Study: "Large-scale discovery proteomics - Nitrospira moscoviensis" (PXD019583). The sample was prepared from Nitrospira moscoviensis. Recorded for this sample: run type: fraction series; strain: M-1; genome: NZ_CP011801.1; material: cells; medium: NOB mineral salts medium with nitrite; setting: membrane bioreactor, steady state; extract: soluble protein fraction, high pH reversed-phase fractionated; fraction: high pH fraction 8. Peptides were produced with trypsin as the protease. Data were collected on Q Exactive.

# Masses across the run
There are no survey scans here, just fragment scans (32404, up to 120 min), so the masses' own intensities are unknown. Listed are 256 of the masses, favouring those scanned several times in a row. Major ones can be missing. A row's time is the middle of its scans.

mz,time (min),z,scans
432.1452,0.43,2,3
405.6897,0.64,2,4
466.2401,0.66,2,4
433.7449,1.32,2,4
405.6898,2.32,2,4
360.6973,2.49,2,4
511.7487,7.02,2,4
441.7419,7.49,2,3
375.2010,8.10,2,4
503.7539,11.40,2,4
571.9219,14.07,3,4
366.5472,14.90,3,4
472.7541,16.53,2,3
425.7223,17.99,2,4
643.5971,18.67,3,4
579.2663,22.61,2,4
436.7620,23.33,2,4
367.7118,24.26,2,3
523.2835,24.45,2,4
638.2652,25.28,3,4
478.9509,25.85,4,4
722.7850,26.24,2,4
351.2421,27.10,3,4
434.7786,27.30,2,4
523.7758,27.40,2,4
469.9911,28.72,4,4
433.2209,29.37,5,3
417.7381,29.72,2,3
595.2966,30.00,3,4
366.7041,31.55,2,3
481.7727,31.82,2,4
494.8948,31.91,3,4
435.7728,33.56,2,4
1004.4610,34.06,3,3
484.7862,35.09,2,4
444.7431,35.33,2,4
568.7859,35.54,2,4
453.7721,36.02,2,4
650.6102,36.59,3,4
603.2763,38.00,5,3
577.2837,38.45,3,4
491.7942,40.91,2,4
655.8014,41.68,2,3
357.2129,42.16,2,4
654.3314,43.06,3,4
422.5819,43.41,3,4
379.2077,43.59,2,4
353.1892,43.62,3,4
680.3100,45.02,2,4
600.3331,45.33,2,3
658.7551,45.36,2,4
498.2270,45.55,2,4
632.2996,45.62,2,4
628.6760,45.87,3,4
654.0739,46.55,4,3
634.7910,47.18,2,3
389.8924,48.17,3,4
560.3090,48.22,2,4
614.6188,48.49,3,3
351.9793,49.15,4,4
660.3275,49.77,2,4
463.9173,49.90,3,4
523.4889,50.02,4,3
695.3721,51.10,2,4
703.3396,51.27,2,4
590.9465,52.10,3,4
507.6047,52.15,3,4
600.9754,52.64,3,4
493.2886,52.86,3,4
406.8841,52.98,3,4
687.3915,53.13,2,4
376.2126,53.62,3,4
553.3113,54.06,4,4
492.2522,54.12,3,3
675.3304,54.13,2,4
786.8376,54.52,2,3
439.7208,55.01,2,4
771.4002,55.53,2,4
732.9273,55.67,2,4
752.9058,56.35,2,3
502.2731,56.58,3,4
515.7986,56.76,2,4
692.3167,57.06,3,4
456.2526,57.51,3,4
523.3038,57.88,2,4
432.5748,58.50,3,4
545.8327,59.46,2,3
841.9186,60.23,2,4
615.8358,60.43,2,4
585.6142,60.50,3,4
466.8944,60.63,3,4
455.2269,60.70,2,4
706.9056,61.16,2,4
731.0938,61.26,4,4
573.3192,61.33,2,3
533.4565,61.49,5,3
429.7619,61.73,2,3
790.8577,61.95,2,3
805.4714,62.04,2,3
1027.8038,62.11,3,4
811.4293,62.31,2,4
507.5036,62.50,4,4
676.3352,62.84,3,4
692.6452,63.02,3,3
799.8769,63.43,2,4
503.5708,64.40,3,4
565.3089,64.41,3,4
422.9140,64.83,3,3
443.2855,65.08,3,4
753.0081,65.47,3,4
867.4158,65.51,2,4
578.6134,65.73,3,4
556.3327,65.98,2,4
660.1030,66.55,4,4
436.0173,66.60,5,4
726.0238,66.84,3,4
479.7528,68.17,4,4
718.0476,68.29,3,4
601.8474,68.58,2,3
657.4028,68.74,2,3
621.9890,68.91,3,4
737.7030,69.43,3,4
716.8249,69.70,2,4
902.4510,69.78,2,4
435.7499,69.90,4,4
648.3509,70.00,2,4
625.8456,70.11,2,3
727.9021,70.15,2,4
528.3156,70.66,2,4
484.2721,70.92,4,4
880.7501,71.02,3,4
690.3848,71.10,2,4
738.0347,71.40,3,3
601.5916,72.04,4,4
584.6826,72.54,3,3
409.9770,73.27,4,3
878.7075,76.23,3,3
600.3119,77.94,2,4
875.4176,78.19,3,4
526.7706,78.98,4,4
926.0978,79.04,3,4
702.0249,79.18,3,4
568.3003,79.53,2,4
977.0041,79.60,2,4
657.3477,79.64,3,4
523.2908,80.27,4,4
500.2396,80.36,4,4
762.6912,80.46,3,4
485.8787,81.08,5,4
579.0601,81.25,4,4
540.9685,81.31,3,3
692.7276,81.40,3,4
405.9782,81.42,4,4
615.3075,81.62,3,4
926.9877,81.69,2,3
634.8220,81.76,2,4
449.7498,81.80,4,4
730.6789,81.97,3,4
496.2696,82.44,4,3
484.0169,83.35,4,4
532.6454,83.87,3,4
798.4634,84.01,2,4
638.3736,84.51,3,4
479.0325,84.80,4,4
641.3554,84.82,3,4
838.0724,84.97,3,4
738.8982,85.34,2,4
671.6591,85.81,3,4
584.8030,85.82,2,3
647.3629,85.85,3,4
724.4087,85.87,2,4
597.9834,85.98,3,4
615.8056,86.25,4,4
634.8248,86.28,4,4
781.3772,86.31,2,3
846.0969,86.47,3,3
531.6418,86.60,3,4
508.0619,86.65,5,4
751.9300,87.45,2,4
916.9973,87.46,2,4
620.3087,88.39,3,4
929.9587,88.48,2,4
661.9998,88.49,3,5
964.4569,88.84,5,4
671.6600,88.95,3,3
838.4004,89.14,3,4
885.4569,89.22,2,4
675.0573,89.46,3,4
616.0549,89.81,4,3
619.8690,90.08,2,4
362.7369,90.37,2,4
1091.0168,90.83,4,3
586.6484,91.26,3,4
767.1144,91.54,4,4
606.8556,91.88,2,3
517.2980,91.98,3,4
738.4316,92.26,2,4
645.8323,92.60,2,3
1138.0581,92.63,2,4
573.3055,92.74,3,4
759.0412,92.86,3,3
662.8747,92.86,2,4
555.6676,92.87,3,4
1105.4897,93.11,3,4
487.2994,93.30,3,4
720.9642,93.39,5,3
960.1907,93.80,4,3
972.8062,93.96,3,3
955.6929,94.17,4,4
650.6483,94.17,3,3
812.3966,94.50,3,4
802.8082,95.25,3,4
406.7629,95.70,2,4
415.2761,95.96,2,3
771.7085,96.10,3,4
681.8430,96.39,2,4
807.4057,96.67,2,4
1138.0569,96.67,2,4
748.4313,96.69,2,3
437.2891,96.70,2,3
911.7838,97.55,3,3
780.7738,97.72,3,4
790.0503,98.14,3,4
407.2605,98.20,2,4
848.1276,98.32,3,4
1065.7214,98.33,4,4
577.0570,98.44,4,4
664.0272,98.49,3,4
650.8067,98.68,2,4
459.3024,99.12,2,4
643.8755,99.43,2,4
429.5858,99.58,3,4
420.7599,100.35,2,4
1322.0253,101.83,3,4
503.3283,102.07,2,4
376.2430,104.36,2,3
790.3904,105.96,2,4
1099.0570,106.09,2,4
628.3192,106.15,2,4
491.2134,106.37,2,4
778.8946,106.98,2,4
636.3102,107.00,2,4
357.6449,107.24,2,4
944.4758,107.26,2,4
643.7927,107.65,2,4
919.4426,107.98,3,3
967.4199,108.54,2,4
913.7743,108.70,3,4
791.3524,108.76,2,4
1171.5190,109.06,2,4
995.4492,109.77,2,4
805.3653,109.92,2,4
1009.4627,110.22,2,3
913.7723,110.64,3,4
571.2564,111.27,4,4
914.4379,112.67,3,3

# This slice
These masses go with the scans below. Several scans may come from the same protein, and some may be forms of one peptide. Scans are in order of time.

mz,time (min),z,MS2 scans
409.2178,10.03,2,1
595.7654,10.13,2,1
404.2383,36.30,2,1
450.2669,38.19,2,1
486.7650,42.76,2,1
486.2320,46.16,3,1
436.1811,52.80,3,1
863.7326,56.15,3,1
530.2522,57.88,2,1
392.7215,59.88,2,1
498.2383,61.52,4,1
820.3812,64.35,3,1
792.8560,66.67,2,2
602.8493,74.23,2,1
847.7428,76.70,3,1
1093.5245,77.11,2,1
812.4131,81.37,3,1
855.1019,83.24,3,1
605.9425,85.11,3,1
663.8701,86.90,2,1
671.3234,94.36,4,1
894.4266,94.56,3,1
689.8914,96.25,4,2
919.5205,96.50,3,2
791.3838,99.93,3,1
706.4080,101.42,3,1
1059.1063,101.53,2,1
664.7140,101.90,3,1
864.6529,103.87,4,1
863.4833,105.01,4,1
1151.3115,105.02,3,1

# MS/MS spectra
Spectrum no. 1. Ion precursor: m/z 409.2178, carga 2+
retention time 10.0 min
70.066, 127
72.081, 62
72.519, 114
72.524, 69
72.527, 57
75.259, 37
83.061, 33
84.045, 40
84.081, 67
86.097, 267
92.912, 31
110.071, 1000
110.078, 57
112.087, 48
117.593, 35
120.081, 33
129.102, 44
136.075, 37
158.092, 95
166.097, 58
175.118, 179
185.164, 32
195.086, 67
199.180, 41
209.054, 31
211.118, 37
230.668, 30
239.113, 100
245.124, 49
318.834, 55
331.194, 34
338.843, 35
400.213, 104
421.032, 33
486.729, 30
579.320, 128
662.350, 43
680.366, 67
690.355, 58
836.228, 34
Peptide call: HTGFISR [0.90]
Source protein: DUF4365 domain-containing protein (NITMOv2_3731, A0A0K2GHL4)
Assignments: imm. L/I = 86.097, imm. H = 110.071, imm. R-17 = 112.087, imm. F = 120.081, y1-17 = 158.092, y1 = 175.118, a2 = 211.118, b2 = 239.113, y2-17 = 245.124, precursor-18^2+ = 400.213, y5 = 579.320, y6-18 = 662.350, y6 = 680.366

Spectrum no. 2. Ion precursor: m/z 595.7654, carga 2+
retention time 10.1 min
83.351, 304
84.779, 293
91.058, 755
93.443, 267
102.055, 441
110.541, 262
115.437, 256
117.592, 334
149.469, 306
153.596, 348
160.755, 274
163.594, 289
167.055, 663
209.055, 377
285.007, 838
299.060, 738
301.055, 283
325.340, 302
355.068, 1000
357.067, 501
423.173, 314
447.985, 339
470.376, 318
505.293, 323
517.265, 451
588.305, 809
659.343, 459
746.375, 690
Peptide call: EADESAASSPAR [0.90]
Source protein: Putative phytochrome sensor protein (NITMOv2_0464, A0A0K2G7K2)
Assignments: a1 = 102.055, y5 = 517.265, y6 = 588.305, y7 = 659.343, y8 = 746.375

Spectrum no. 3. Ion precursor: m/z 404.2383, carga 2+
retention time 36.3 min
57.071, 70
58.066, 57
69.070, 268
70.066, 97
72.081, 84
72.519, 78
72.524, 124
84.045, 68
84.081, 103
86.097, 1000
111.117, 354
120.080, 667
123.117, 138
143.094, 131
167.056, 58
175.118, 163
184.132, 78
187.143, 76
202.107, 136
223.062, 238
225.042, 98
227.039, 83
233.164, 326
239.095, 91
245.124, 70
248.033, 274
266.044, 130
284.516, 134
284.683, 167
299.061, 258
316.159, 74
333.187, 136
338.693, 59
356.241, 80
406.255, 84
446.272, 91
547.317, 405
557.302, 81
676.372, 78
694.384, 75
Peptide call: LFTIASR [0.99]
Source protein: Putative phytochrome sensor protein (NITMOv2_0464, A0A0K2G7K2)
Assignments: imm. L/I = 86.097, imm. F = 120.080, y1 = 175.118, a2 = 233.164, y2-17 = 245.124, y3-17 = 316.159, y3 = 333.187, y6-18^2+ = 338.693, y4 = 446.272, y5 = 547.317, y6-18 = 676.372, y6 = 694.384

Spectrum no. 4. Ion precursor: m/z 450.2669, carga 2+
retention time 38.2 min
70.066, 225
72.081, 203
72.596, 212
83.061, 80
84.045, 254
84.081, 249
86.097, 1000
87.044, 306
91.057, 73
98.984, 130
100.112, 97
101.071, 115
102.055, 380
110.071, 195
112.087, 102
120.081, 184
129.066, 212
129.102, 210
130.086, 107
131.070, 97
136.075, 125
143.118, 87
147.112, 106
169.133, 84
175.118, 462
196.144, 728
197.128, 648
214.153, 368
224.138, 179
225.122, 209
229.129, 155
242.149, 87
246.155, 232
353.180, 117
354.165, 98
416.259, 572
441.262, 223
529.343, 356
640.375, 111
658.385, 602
Peptide call: QIELGIAR [0.99]
Source protein: Fumarate hydratase class II (fumC, A0A0K2GC26)
Assignments: imm. E-18 = 84.045, imm. L/I = 86.097, a1 = 101.071, imm. E = 102.055, imm. R-17 = 112.087, y1 = 175.118, a2 = 214.153, b2-18 = 224.138, b2-17 = 225.122, y2-17 = 229.129, b2 = 242.149, y2 = 246.155, b3-18 = 353.180, b3-17 = 354.165, y4 = 416.259, precursor-18^2+ = 441.262, y5 = 529.343, y6-18 = 640.375, y6 = 658.385

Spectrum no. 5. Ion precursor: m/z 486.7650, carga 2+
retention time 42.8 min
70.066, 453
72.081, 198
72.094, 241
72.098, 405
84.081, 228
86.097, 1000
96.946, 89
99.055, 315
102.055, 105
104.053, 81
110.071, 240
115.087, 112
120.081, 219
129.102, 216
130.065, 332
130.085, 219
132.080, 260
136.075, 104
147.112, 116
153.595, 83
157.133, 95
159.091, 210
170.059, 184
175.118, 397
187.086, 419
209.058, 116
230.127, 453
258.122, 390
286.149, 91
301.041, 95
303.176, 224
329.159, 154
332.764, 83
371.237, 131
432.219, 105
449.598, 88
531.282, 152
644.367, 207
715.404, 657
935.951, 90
Peptide call: AWALVEQR [0.99]
Source protein: Lipopolysaccharide core biosynthesis glycosyltransferase WaaE (waaE, A0A0K2GH34)
Assignments: imm. V = 72.081, imm. L/I = 86.097, imm. E = 102.055, imm. W = 159.091, y1 = 175.118, a2 = 230.127, b2 = 258.122, y2-17 = 286.149, y2 = 303.176, b3 = 329.159, y3 = 432.219, y4 = 531.282, y5 = 644.367, y6 = 715.404

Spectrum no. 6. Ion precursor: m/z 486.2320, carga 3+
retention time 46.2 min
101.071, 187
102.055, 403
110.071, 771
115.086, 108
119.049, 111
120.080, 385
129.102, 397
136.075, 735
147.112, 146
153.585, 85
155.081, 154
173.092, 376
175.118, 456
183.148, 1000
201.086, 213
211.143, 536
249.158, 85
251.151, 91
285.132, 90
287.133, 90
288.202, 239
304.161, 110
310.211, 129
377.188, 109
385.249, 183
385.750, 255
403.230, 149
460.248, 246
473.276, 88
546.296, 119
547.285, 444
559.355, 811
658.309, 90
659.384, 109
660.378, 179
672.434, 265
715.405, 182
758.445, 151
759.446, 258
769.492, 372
Peptide call: YLHFGYESGVER [0.90]
Source protein: Uncharacterized protein (NITMOv2_1728, A0A0K2GB23)
Assignments: imm. E = 102.055, imm. H = 110.071, imm. F = 120.080, imm. Y = 136.075, y1 = 175.118, a2 = 249.158, y2-17 = 287.133, y2 = 304.161, y3 = 403.230, y4 = 460.248, y5 = 547.285, y6-18 = 658.309

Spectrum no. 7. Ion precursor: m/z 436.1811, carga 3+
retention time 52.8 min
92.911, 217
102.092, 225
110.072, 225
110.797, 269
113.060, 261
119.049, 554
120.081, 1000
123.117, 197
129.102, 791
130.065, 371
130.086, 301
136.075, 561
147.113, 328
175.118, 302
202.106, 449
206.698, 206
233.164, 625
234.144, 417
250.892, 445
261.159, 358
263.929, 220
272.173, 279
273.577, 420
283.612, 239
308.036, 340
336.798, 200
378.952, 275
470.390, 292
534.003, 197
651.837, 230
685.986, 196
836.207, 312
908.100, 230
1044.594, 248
Peptide call: no peptide assigned

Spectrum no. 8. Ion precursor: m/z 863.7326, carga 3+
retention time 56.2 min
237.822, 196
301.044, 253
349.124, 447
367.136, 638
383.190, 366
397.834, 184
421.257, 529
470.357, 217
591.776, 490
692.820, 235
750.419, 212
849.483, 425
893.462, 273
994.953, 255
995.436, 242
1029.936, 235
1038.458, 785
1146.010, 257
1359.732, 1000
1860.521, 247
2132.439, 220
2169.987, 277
Peptide call: AVETISTSTLSDSDSSDSRNDFVR [0.90]
Source protein: DUF4365 domain-containing protein (NITMOv2_3731, A0A0K2GHL4)
Assignments: b4-18 = 383.190, y3 = 421.257, y10^2+ = 591.776, y12^2+ = 692.820, y7 = 893.462, y18^2+ = 994.953, y19-17^2+ = 1029.936, y19^2+ = 1038.458
Probably co-isolated: NDHPANDIVTVEFVR (2+, m/z 863.43): b3 = 367.136, y6 = 750.419, y7 = 849.483, y12 = 1359.732

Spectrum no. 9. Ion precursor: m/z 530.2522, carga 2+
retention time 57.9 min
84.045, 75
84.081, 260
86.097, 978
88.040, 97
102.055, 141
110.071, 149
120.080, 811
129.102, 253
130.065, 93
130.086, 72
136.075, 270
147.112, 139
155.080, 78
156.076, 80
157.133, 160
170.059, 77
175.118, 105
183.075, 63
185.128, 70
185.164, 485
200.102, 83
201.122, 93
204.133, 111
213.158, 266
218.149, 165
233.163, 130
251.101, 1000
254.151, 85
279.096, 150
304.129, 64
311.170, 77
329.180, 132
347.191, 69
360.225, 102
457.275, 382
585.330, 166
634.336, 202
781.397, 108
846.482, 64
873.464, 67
Peptide call: DYFSSLEAK [0.99]
Source protein: DUF4365 domain-containing protein (NITMOv2_3731, A0A0K2GHL4)
Assignments: imm. E-18 = 84.045, imm. K-17 = 84.081, imm. L/I = 86.097, a1 = 88.040, imm. E = 102.055, imm. F = 120.080, y1-18 = 129.102, y1-17 = 130.086, imm. Y = 136.075, y1 = 147.112, y2-17 = 201.122, y2 = 218.149, a2 = 251.101, b2 = 279.096, y3-18 = 329.180, y3 = 347.191, y6 = 634.336, y7 = 781.397

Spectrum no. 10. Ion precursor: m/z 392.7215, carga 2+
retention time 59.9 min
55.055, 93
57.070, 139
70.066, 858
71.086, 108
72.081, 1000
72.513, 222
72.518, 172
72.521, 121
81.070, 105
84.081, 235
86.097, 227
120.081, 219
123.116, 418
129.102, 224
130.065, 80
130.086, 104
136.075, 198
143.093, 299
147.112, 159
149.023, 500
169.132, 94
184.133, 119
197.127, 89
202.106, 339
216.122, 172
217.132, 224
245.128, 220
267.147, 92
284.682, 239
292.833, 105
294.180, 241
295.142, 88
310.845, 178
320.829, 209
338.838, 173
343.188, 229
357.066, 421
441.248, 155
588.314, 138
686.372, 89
Peptide call: none found

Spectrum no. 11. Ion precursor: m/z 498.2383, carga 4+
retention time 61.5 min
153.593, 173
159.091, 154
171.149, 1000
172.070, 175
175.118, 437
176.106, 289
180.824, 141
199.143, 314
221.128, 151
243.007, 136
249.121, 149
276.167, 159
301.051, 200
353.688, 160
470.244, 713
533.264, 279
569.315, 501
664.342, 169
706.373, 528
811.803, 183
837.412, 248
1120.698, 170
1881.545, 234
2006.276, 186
Peptide call: VVFTNGC(+57.02)FDLMHVGHTR [0.99]
Source protein: D-glycero-beta-D-manno-heptose 1-phosphate adenylyltransferase (rfaEb, A0A0K2GK64)
Assignments: a2 = 171.149, internal-NG = 172.070, y1 = 175.118, b2 = 199.143, internal-FT-28 = 221.128, internal-FT = 249.121, y2 = 276.167, y6^2+ = 353.688, y4 = 470.244, y9^2+ = 533.264, y5 = 569.315, y6 = 706.373, y7 = 837.412

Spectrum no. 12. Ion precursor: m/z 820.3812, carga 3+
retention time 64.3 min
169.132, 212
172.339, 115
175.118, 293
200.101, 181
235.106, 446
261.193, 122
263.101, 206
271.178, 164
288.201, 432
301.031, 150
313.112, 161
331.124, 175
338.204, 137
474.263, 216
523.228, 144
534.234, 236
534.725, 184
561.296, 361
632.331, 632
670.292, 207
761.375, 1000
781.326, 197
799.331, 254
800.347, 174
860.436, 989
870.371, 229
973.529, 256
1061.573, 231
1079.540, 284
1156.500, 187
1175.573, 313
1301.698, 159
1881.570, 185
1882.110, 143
Peptide call: EAANHFEAQSAQDSLVEASGELR [0.99]
Source protein: Fumarate hydratase class II (fumC, A0A0K2GC26)
Assignments: y1 = 175.118, internal-AQ = 200.101, y2-17 = 271.178, y2 = 288.201, internal-QDS-18 = 313.112, internal-QDS = 331.124, y4 = 474.263, b5 = 523.228, b10-18^2+ = 534.234, b10-17^2+ = 534.725, y5 = 561.296, y6 = 632.331, b6 = 670.292, y7 = 761.375, b7-18 = 781.326, b7 = 799.331, b15^2+ = 800.347, y8 = 860.436, b8 = 870.371, y9 = 973.529, b11 = 1156.500, y11 = 1175.573

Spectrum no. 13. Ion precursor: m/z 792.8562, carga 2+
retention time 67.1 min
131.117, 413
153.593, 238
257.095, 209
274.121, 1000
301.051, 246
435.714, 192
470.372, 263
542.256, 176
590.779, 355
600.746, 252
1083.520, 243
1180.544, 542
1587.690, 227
Peptide call: IC(+57.02)MPPMETDLSYK [0.90]
Source protein: Uncharacterized protein (NITMOv2_1728, A0A0K2GB23)
Assignments: b2 = 274.121, y9^2+ = 542.256, y10^2+ = 590.779, y9 = 1083.520, y10 = 1180.544

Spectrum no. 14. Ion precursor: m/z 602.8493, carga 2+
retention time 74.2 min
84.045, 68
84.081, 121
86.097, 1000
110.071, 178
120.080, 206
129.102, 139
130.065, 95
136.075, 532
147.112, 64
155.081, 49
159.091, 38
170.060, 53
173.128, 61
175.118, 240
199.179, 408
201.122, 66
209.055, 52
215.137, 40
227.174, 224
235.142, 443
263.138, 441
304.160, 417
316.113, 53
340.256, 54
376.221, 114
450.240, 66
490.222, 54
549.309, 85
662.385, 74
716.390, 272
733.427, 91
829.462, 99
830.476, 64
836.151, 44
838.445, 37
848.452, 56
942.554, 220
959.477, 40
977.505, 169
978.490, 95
Peptide call: YVLILLADER [0.99]
Source protein: Putative phytochrome sensor protein (NITMOv2_0464, A0A0K2G7K2)
Assignments: imm. E-18 = 84.045, imm. L/I = 86.097, imm. Y = 136.075, y1 = 175.118, internal-LI-28 = 199.179, internal-LI = 227.174, a2 = 235.142, b2 = 263.138, y2 = 304.160, internal-ADE = 316.113, internal-LIL = 340.256, b3 = 376.221, y4 = 490.222, y6 = 716.390, y8 = 942.554

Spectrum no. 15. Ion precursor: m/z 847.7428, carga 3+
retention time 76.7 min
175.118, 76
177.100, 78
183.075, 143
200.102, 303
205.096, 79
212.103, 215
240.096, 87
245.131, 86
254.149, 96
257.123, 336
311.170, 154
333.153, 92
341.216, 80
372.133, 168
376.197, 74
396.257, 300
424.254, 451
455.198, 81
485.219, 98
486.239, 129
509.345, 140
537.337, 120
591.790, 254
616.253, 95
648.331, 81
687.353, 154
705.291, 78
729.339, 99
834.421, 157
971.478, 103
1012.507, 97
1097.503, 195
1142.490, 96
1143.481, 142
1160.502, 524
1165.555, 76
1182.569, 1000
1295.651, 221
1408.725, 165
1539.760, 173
Peptide call: AQGFNPNC(+57.02)IMLLPNHFQQAGQR [0.99]
Source protein: YncE family protein (NITMOv2_1877, A0A0K2GCH2)
Assignments: y1 = 175.118, internal-GF-28 = 177.100, b2-17 = 183.075, b2 = 200.102, internal-GF = 205.096, internal-NP = 212.103, b3-17 = 240.096, internal-IM = 245.131, b3 = 257.123, internal-QGF = 333.153, internal-PNC(+57.02) = 372.133, internal-PNC(+57.02)I = 485.219, y8^2+ = 486.239, y10^2+ = 591.790, internal-PNC(+57.02)IM = 616.253, y11^2+ = 648.331, y6 = 687.353, b7 = 729.339, y7 = 834.421, y8 = 971.478, y17^2+ = 1012.507, y10-17 = 1165.555, y10 = 1182.569, y11 = 1295.651, y12 = 1408.725, y13 = 1539.760

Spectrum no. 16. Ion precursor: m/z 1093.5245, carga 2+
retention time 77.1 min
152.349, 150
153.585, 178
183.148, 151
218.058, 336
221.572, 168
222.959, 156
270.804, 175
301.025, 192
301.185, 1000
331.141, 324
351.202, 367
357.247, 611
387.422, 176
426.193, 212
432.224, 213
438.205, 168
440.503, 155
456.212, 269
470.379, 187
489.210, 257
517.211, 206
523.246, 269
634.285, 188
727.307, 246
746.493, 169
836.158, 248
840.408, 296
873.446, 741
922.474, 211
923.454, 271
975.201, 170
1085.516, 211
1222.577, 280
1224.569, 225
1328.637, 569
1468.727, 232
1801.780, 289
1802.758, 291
Peptide call: C(+57.02)GLGEIN(+0.98)LPETQPGSSIMPGK [0.75] / C(+57.02)GLGEINLPETQPGSSIMPGK selected as M+1 [0.10]
Deamidation and a 13C precursor both add about 1 Da.
Source protein: Fumarate hydratase class II (fumC, A0A0K2GC26)
Assignments for the first candidate: b2 = 218.058, y3 = 301.185, b3 = 331.141, y4 = 432.224, a5 = 489.210, b5 = 517.211, b7-18 = 727.307, y9 = 873.446, y11-17 = 1085.516, y13 = 1328.637

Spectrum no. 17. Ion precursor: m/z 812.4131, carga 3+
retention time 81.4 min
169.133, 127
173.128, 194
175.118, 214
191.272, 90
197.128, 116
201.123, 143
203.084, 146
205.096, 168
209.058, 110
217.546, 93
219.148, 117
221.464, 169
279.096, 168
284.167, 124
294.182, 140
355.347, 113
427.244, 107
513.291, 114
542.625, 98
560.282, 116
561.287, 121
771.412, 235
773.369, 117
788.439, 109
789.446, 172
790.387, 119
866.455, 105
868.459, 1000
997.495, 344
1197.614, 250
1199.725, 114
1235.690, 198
Peptide call: FGANGLMVFTTVTVEPSATVHTR [0.90]
Source protein: Putative isomerase (yddE, A0A0K2GC12)
Assignments: internal-TV-28 = 173.128, y1 = 175.118, internal-TV = 201.123, b2 = 205.096, b6 = 560.282, y7 = 771.412, b8-17 = 773.369, b8 = 790.387, y8 = 868.459, y9 = 997.495, y11 = 1197.614

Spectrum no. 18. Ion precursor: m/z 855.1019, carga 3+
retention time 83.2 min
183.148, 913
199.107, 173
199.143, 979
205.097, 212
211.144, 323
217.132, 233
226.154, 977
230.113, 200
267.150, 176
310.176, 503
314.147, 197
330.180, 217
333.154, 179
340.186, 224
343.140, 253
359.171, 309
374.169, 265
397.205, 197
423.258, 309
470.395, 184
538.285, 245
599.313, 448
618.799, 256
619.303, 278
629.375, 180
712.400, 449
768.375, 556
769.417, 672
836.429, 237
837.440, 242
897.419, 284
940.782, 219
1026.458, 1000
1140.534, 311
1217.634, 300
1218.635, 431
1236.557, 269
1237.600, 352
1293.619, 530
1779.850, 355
Peptide call: VVMTQPKPEFLGPIEETEDLYK [0.99]
Source protein: Putative isomerase (yddE, A0A0K2GC12)
Assignments: internal-PI-28 = 183.148, b2 = 199.143, internal-PI = 211.144, internal-PK = 226.154, internal-TQ = 230.113, y2 = 310.176, b3 = 330.180, internal-PIE = 340.186, internal-PEF = 374.169, internal-GPIE = 397.205, y3 = 423.258, y4 = 538.285, internal-PKPEF = 599.313, y10^2+ = 618.799, y10^2+ M+1 = 619.303, internal-PKPEFL = 712.400, y6 = 768.375, b14^2+ = 769.417, y7 = 897.419, y8 = 1026.458, y11 = 1293.619, y15 = 1779.850

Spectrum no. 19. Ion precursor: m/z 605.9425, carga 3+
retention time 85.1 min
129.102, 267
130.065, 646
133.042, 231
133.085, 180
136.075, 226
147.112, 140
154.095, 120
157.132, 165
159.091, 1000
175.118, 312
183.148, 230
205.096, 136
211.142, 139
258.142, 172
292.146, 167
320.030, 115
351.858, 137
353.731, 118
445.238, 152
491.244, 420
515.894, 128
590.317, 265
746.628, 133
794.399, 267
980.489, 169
Peptide call: no confident match

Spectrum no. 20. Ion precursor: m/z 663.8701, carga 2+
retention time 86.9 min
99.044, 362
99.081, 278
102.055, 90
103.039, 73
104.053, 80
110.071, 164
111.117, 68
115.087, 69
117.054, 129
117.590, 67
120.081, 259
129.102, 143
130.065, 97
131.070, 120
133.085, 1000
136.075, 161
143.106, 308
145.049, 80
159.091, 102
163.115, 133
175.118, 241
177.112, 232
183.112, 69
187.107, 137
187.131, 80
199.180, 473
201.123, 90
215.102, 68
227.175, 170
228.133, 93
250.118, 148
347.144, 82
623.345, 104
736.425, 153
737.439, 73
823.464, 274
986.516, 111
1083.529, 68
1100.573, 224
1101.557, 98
Peptide call: LLNYSLTSFLR [0.99]
Source protein: DUF4365 domain-containing protein (NITMOv2_3731, A0A0K2GHL4)
Assignments: imm. F = 120.081, imm. Y = 136.075, y1 = 175.118, a2 = 199.180, b2 = 227.175, y5 = 623.345, y6 = 736.425, y7 = 823.464, y8 = 986.516, y9-17 = 1083.529, y9 = 1100.573

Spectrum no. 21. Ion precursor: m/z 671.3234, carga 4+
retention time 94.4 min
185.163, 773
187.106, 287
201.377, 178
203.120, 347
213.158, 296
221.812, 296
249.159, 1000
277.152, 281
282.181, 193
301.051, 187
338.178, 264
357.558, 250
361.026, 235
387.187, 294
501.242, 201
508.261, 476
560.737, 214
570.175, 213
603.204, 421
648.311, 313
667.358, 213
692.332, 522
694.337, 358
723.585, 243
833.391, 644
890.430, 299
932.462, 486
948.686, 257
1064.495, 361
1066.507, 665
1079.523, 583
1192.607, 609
Peptide call: IQEC(+57.02)HDWLAQAHLFVGQFYYR selected as M+1 [0.90]
Source protein: Outer membrane lipoprotein BamD-like domain-containing protein (NITMOv2_0710, A0A0K2G847)
Assignments: y2 = 338.178, y3 = 501.242, y4 = 648.311, y6 = 833.391, y7 = 932.462, y8 = 1079.523, y9 = 1192.607

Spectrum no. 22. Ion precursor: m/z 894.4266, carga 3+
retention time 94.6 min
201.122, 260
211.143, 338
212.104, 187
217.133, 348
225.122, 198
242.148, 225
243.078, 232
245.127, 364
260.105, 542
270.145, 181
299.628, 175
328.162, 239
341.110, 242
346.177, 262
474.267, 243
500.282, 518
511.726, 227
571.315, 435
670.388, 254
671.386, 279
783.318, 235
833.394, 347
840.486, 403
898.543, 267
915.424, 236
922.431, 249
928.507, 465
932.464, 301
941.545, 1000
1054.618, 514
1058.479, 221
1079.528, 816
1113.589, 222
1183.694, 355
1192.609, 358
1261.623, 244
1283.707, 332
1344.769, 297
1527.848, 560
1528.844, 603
Peptide call: IQEC(+57.02)HDWLAQAHLFVGQFYYR [0.90]
Source protein: Outer membrane lipoprotein BamD-like domain-containing protein (NITMOv2_0710, A0A0K2G847)
Assignments: b2-17 = 225.122, b2 = 242.148, b6 = 783.318, y6 = 833.394, y7-17 = 915.424, y7 = 932.464, y8 = 1079.528, y9 = 1192.609

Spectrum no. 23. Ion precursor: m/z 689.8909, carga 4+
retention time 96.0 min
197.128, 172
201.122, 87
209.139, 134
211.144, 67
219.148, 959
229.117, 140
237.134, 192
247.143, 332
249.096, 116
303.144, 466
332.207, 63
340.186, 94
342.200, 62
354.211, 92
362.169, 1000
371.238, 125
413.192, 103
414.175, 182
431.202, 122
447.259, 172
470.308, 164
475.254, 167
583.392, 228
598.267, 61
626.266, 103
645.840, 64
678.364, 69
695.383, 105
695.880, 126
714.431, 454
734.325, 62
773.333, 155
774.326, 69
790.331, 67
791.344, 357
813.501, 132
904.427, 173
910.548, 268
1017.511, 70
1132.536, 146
Peptide call: HVIADTKWPIEVVSTGLPVMIVPVR [0.90]
Source protein: Putative isomerase (yddE, A0A0K2GC12)
Assignments: a2 = 209.139, b2 = 237.134, b3-18 = 332.207, internal-PIE = 340.186, internal-IEV = 342.200, y3-17 = 354.211, y3 = 371.238, y8-17^2+ = 447.259, y4 = 470.308, y5 = 583.392, b11^2+ = 645.840, b12^2+ = 695.383, b12^2+ M+1 = 695.880, y6 = 714.431, y7 = 813.501, y8 = 910.548

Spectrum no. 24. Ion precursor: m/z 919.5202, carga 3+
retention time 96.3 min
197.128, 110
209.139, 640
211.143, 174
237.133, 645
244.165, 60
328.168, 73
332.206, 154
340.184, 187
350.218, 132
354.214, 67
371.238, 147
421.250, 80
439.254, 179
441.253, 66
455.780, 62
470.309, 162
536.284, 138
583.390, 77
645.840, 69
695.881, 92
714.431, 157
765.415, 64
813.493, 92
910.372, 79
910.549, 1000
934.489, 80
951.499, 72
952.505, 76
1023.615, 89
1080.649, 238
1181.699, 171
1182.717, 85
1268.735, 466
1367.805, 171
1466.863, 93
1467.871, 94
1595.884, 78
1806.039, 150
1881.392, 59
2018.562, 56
The same neutral mass as scan 23, in a different charge state and at about the same time. Shared peaks include that scan's b2, b11^2+, y3, y4, y5, y6, y7 and y8.
Peptide call: HVIADTKWPIEVVSTGLPVMIVPVR [0.99]
Source protein: Putative isomerase (yddE, A0A0K2GC12)
Assignments: internal-PV = 197.128, a2 = 209.139, internal-PI = 211.143, b2 = 237.133, internal-PVM = 328.168, b3-18 = 332.206, internal-PIE = 340.184, b3 = 350.218, y3-17 = 354.214, y3 = 371.238, b4 = 421.250, internal-PIEV = 439.254, internal-LPVM = 441.253, y8^2+ = 455.780, y4 = 470.309, b5 = 536.284, y5 = 583.390, b11^2+ = 645.840, y6 = 714.431, b7 = 765.415, y7 = 813.493, y8 = 910.549, b8-17 = 934.489, b8 = 951.499, b8 M+1 = 952.505, y9 = 1023.615, y10 = 1080.649, y11 = 1181.699, y12 = 1268.735, y13 = 1367.805, y14 = 1466.863, y14 M+1 = 1467.871, y15 = 1595.884, y17 = 1806.039

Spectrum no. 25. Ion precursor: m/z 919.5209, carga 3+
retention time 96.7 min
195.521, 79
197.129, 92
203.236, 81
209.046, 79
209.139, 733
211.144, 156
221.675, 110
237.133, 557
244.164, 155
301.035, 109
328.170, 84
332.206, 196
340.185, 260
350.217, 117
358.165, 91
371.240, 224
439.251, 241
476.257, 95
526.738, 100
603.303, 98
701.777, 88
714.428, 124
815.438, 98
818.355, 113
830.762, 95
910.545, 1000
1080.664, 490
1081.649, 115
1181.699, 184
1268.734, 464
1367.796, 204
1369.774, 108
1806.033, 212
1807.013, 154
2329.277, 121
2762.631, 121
Same precursor as scan 24 and at about the same time. Shared peaks include scan 24's y3, y6, y8, y10, y11, y12, y13 and y17.
Peptide call: HVIADTKWPIEVVSTGLPVMIVPVR [0.90]
Source protein: Putative isomerase (yddE, A0A0K2GC12)
Assignments: internal-PV = 197.129, a2 = 209.139, internal-PI = 211.144, b2 = 237.133, internal-PVM = 328.170, b3-18 = 332.206, internal-PIE = 340.185, b3 = 350.217, y3 = 371.240, internal-PIEV = 439.251, b8^2+ = 476.257, y6 = 714.428, y8 = 910.545, y10 = 1080.664, y11 = 1181.699, y12 = 1268.734, y13 = 1367.796, y17 = 1806.033

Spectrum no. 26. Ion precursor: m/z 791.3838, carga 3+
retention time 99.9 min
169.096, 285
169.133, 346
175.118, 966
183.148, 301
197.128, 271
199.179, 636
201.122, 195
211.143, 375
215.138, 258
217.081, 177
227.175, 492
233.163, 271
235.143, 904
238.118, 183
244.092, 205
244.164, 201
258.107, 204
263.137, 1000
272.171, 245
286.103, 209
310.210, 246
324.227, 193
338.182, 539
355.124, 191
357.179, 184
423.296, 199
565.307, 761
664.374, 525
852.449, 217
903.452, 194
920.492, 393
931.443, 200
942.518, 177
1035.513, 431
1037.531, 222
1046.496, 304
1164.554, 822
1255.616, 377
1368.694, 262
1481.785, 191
Peptide call: VYVSSEIMDAIEDQQVNIYR [0.90]
Source protein: Uncharacterized protein (NITMOv2_1728, A0A0K2GB23)
Assignments: y1 = 175.118, internal-SE = 217.081, a2 = 235.143, internal-DQ = 244.092, b2 = 263.137, y2 = 338.182, y4 = 565.307, y5 = 664.374, y7-17 = 903.452, y7 = 920.492, y8 = 1035.513, y18-18^2+ = 1046.496, y9 = 1164.554

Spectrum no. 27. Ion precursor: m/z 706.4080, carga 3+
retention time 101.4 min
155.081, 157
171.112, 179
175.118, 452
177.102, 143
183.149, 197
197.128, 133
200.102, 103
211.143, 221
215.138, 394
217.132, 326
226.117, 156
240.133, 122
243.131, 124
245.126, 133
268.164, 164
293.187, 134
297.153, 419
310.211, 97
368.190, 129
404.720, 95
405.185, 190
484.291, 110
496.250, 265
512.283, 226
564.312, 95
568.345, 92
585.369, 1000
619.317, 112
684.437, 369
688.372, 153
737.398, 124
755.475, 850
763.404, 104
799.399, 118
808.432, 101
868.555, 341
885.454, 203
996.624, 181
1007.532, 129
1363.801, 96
Peptide call: EIPFPGLPGAAAQIAVPLVTR [0.90]
Source protein: Putative phytochrome sensor protein (NITMOv2_0464, A0A0K2G7K2)
Assignments: internal-PG = 155.081, internal-GL = 171.112, y1 = 175.118, internal-IP-28 = 183.149, internal-VP = 197.128, internal-AQ = 200.102, internal-IP = 211.143, a2 = 215.138, internal-PF-28 = 217.132, internal-PGA = 226.117, b2 = 243.131, internal-PF = 245.126, internal-PGL = 268.164, y5^2+ = 293.187, internal-PGAA = 297.153, internal-VPL = 310.211, internal-PGAAA = 368.190, internal-PGAAAQ = 496.250, internal-PFPGL = 512.283, y5-17 = 568.345, y5 = 585.369, y6 = 684.437, y7 = 755.475, y8 = 868.555, y9 = 996.624, y14 = 1363.801

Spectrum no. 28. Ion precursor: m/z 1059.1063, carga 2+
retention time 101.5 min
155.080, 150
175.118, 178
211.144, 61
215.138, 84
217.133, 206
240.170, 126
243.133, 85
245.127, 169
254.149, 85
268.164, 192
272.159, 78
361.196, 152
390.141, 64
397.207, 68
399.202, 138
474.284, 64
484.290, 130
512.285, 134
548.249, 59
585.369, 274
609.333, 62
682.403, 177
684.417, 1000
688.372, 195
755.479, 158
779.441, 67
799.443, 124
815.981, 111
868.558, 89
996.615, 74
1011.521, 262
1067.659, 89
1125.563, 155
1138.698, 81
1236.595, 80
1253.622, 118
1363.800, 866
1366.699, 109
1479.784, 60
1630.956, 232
The same neutral mass as scan 27, at another charge and at about the same time. Recurring here: scan 27's b2, y1, y5, y7, y8, y9 and y14.
Peptide call: EIPFPGLPGAAAQIAVPLVTR [0.99]
Source protein: Putative phytochrome sensor protein (NITMOv2_0464, A0A0K2G7K2)
Assignments: y1 = 175.118, a2 = 215.138, b2 = 243.133, internal-PGL = 268.164, internal-PFPG = 399.202, internal-PFPGL = 512.285, y5 = 585.369, internal-PFPGLP = 609.333, y14^2+ = 682.403, y7 = 755.479, y17^2+ = 815.981, y8 = 868.558, y9 = 996.615, y10 = 1067.659, y11 = 1138.698, y14 = 1363.800, y17 = 1630.956
Probably co-isolated: IASMSFLLQNPDDPIIWR (2+, m/z 1058.55): b3 = 272.159, y2 = 361.196, y3 = 474.284, y5 = 684.417, y6 = 799.443, y8 = 1011.521, y9 = 1125.563, y10 = 1253.622, y11 = 1366.699, y12 = 1479.784

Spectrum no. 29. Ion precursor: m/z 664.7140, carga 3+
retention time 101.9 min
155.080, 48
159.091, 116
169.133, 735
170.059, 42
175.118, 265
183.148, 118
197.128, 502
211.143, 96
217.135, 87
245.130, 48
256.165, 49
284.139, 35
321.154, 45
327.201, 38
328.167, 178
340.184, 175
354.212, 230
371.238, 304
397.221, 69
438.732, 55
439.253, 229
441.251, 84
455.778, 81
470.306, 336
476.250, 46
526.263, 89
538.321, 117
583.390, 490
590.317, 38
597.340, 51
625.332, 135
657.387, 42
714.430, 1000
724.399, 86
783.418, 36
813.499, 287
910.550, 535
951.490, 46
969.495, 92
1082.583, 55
Compared with scan 23, the neutral mass is about 764.41 Da lighter. Recurring here: that scan's y3, y4, y5, y6, y7 and y8.
Peptide call: WPIEVVSTGLPVMIVPVR [0.99]
Source protein: Putative isomerase (yddE, A0A0K2GC12)
Assignments: imm. W = 159.091, internal-PV-28 = 169.133, y1 = 175.118, internal-PI-28 = 183.148, internal-PV = 197.128, internal-PI = 211.143, internal-MI-28 = 217.135, internal-MI = 245.130, b2 = 284.139, internal-PVM = 328.167, internal-PIE = 340.184, y3-17 = 354.212, y3 = 371.238, b3 = 397.221, internal-PIEV = 439.253, internal-LPVM = 441.251, y8^2+ = 455.778, y4 = 470.306, b4 = 526.263, internal-PIEVV = 538.321, y5 = 583.390, a5 = 597.340, b5 = 625.332, y6 = 714.430, b6 = 724.399, y7 = 813.499, y8 = 910.550, b9-18 = 951.490, b9 = 969.495, b10 = 1082.583

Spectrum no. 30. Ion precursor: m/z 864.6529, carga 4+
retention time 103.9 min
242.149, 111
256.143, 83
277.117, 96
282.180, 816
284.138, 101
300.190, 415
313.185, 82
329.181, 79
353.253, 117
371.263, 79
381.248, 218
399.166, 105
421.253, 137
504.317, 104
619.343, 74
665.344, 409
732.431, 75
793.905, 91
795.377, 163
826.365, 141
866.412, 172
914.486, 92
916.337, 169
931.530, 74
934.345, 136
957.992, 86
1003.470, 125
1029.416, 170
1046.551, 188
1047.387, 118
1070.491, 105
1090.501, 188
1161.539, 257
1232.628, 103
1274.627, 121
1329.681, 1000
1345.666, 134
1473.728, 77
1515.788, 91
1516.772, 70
Peptide call: FDHSESSGSLFESMSLQLQAIASHAGMADVFR [0.90]
Source protein: Putative phytochrome sensor protein (NITMOv2_0464, A0A0K2G7K2)
Assignments: internal-LQA = 313.185, internal-SLQ = 329.181, y3 = 421.253, y15^2+ = 793.905, y7 = 795.377, y8 = 866.412, y17^2+ = 914.486, b9-18 = 916.337, b9 = 934.345, y18^2+ = 957.992, y9 = 1003.470, b10-18 = 1029.416, y10 = 1090.501, y11 = 1161.539, y12 = 1274.627, y13 = 1345.666, y14 = 1473.728
Probably co-isolated: LVSVPWDQALDMLLK (2+, m/z 864.47): b3 = 300.190, y4 = 504.317, y5 = 619.343, y6 = 732.431, y9 = 1046.551, y10 = 1232.628, y11 = 1329.681, y13 = 1515.788

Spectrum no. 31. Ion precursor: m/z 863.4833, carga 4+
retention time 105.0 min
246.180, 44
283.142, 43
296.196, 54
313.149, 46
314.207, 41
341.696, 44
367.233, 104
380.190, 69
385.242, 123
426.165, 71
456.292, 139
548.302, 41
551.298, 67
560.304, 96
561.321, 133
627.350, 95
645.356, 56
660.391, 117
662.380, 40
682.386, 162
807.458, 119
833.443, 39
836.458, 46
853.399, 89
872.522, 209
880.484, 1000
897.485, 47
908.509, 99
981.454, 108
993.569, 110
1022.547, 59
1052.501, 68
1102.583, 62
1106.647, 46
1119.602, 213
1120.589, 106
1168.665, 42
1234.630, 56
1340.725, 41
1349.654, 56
Peptide call: KVPFSLTVPAGATAATVEAVLSYALIPTPEPALR [0.60]
Source protein: Cytochrome c-552/4 domain-containing protein (NITMOv2_3615, A0A0K2GHB7), if the peptide is right
Assignments: internal-LTV-18 = 296.196, internal-LTV = 314.207, y6^2+ = 341.696, y4 = 456.292, internal-PFSLTV = 645.356, y6 = 682.386, b8 = 872.522, y8 = 880.484, b19-18^2+ = 897.485, y9 = 993.569, y10 = 1106.647, b12 = 1168.665

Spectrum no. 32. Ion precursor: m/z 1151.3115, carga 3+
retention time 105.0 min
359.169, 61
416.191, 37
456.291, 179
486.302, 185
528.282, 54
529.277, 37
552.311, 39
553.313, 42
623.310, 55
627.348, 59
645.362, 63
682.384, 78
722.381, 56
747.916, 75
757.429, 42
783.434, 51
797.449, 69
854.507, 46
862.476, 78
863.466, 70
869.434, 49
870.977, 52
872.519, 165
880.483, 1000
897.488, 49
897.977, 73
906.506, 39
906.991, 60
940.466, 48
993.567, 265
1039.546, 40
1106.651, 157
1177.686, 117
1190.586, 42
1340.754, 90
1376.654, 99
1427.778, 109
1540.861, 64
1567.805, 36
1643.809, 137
Peptide call: KVPFSLTVPAGATAATVEAVLSYALIPTPEPALR selected as M+1 [0.90]
Source protein: Cytochrome c-552/4 domain-containing protein (NITMOv2_3615, A0A0K2GHB7)
Assignments: y4 = 456.291, internal-PFSLTV = 645.362, y6 = 682.384, b16-18^2+ = 747.916, y7 = 783.434, b17-18^2+ = 797.449, b8-18 = 854.507, y8-18 = 862.476, b18^2+ = 870.977, b8 = 872.519, y8 = 880.483, b19-18^2+ = 897.488, b19-17^2+ = 897.977, y9 = 993.567, y10 = 1106.651, y11 = 1177.686, b14 = 1340.754, y13 = 1427.778, y14 = 1540.861

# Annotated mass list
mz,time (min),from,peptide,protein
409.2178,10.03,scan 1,HTGFISR,DUF4365 domain-containing protein (A0A0K2GHL4)
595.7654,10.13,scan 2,EADESAASSPAR,Putative phytochrome sensor protein (A0A0K2G7K2)
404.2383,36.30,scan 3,LFTIASR,Putative phytochrome sensor protein (A0A0K2G7K2)
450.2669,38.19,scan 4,QIELGIAR,fumC
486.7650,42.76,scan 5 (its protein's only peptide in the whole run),AWALVEQR,waaE (rests on one peptide)
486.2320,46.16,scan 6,YLHFGYESGVER,Uncharacterized protein (A0A0K2GB23)
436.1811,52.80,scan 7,unlabelled,-
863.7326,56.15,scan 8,AVETISTSTLSDSDSSDSRNDFVR,DUF4365 domain-containing protein (A0A0K2GHL4)
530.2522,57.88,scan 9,DYFSSLEAK,DUF4365 domain-containing protein (A0A0K2GHL4)
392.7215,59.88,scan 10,unlabelled,-
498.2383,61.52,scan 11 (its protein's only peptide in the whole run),VVFTNGC(+57.02)FDLMHVGHTR,rfaEb (rests on one peptide)
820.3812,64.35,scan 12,EAANHFEAQSAQDSLVEASGELR,fumC
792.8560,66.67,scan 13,IC(+57.02)MPPMETDLSYK,Uncharacterized protein (A0A0K2GB23)
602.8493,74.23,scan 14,YVLILLADER,Putative phytochrome sensor protein (A0A0K2G7K2)
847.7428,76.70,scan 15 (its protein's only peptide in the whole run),AQGFNPNC(+57.02)IMLLPNHFQQAGQR,YncE family protein (A0A0K2GCH2) (rests on one peptide)
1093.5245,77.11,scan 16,C(+57.02)GLGEIN(+0.98)LPETQPGSSIMPGK (uncertain),fumC
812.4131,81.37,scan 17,FGANGLMVFTTVTVEPSATVHTR,yddE
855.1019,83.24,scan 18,VVMTQPKPEFLGPIEETEDLYK,yddE
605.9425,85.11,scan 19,unlabelled,-
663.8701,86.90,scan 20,LLNYSLTSFLR,DUF4365 domain-containing protein (A0A0K2GHL4)
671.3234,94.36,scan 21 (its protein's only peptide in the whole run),IQEC(+57.02)HDWLAQAHLFVGQFYYR selected as M+1,Outer membrane lipoprotein BamD-like domain-containing protein (A0A0K2G847) (rests on one peptide)
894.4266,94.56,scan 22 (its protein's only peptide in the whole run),IQEC(+57.02)HDWLAQAHLFVGQFYYR,Outer membrane lipoprotein BamD-like domain-containing protein (A0A0K2G847) (rests on one peptide)
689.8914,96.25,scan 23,HVIADTKWPIEVVSTGLPVMIVPVR,yddE
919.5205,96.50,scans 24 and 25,HVIADTKWPIEVVSTGLPVMIVPVR,yddE
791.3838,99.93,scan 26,VYVSSEIMDAIEDQQVNIYR,Uncharacterized protein (A0A0K2GB23)
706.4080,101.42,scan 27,EIPFPGLPGAAAQIAVPLVTR,Putative phytochrome sensor protein (A0A0K2G7K2)
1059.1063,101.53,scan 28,EIPFPGLPGAAAQIAVPLVTR,Putative phytochrome sensor protein (A0A0K2G7K2)
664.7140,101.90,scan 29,WPIEVVSTGLPVMIVPVR,yddE
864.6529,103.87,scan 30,FDHSESSGSLFESMSLQLQAIASHAGMADVFR,Putative phytochrome sensor protein (A0A0K2G7K2)
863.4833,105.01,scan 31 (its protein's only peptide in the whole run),KVPFSLTVPAGATAATVEAVLSYALIPTPEPALR (uncertain),"Cytochrome c-552/4 domain-containing protein (A0A0K2GHB7), if the peptide is right (rests on one peptide)"
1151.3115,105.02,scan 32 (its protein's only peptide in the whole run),KVPFSLTVPAGATAATVEAVLSYALIPTPEPALR selected as M+1,Cytochrome c-552/4 domain-containing protein (A0A0K2GHB7) (rests on one peptide)

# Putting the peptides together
- Scans 1, 8, 9 and 20: 4 peptides of DUF4365 domain-containing protein (NITMOv2_3731, A0A0K2GHL4). These scans cover residues 127-135, 247-281 and 339-345 of its 458 residues.
- Scans 2, 3, 14, 27, 28 and 30: 5 peptides of Putative phytochrome sensor protein (NITMOv2_0464, A0A0K2G7K2). These scans cover residues 87-118, 192-201, 205-211, 270-290 and 332-343 of its 460 residues.
- Scans 4, 12 and 16: 3 peptides of Fumarate hydratase class II (fumC, A0A0K2GC26). These scans cover residues 221-228, 274-296 and 318-338 of its 485 residues.
- Scans 6, 13 and 26: 3 peptides of Uncharacterized protein (NITMOv2_1728, A0A0K2GB23). These scans cover residues 173-205 and 453-464 of its 632 residues.
- Scans 17, 18, 23, 24, 25 and 29: 4 peptides of Putative isomerase (yddE, A0A0K2GC12). These scans cover residues 127-148, 158-182 and 204-226 of its 309 residues.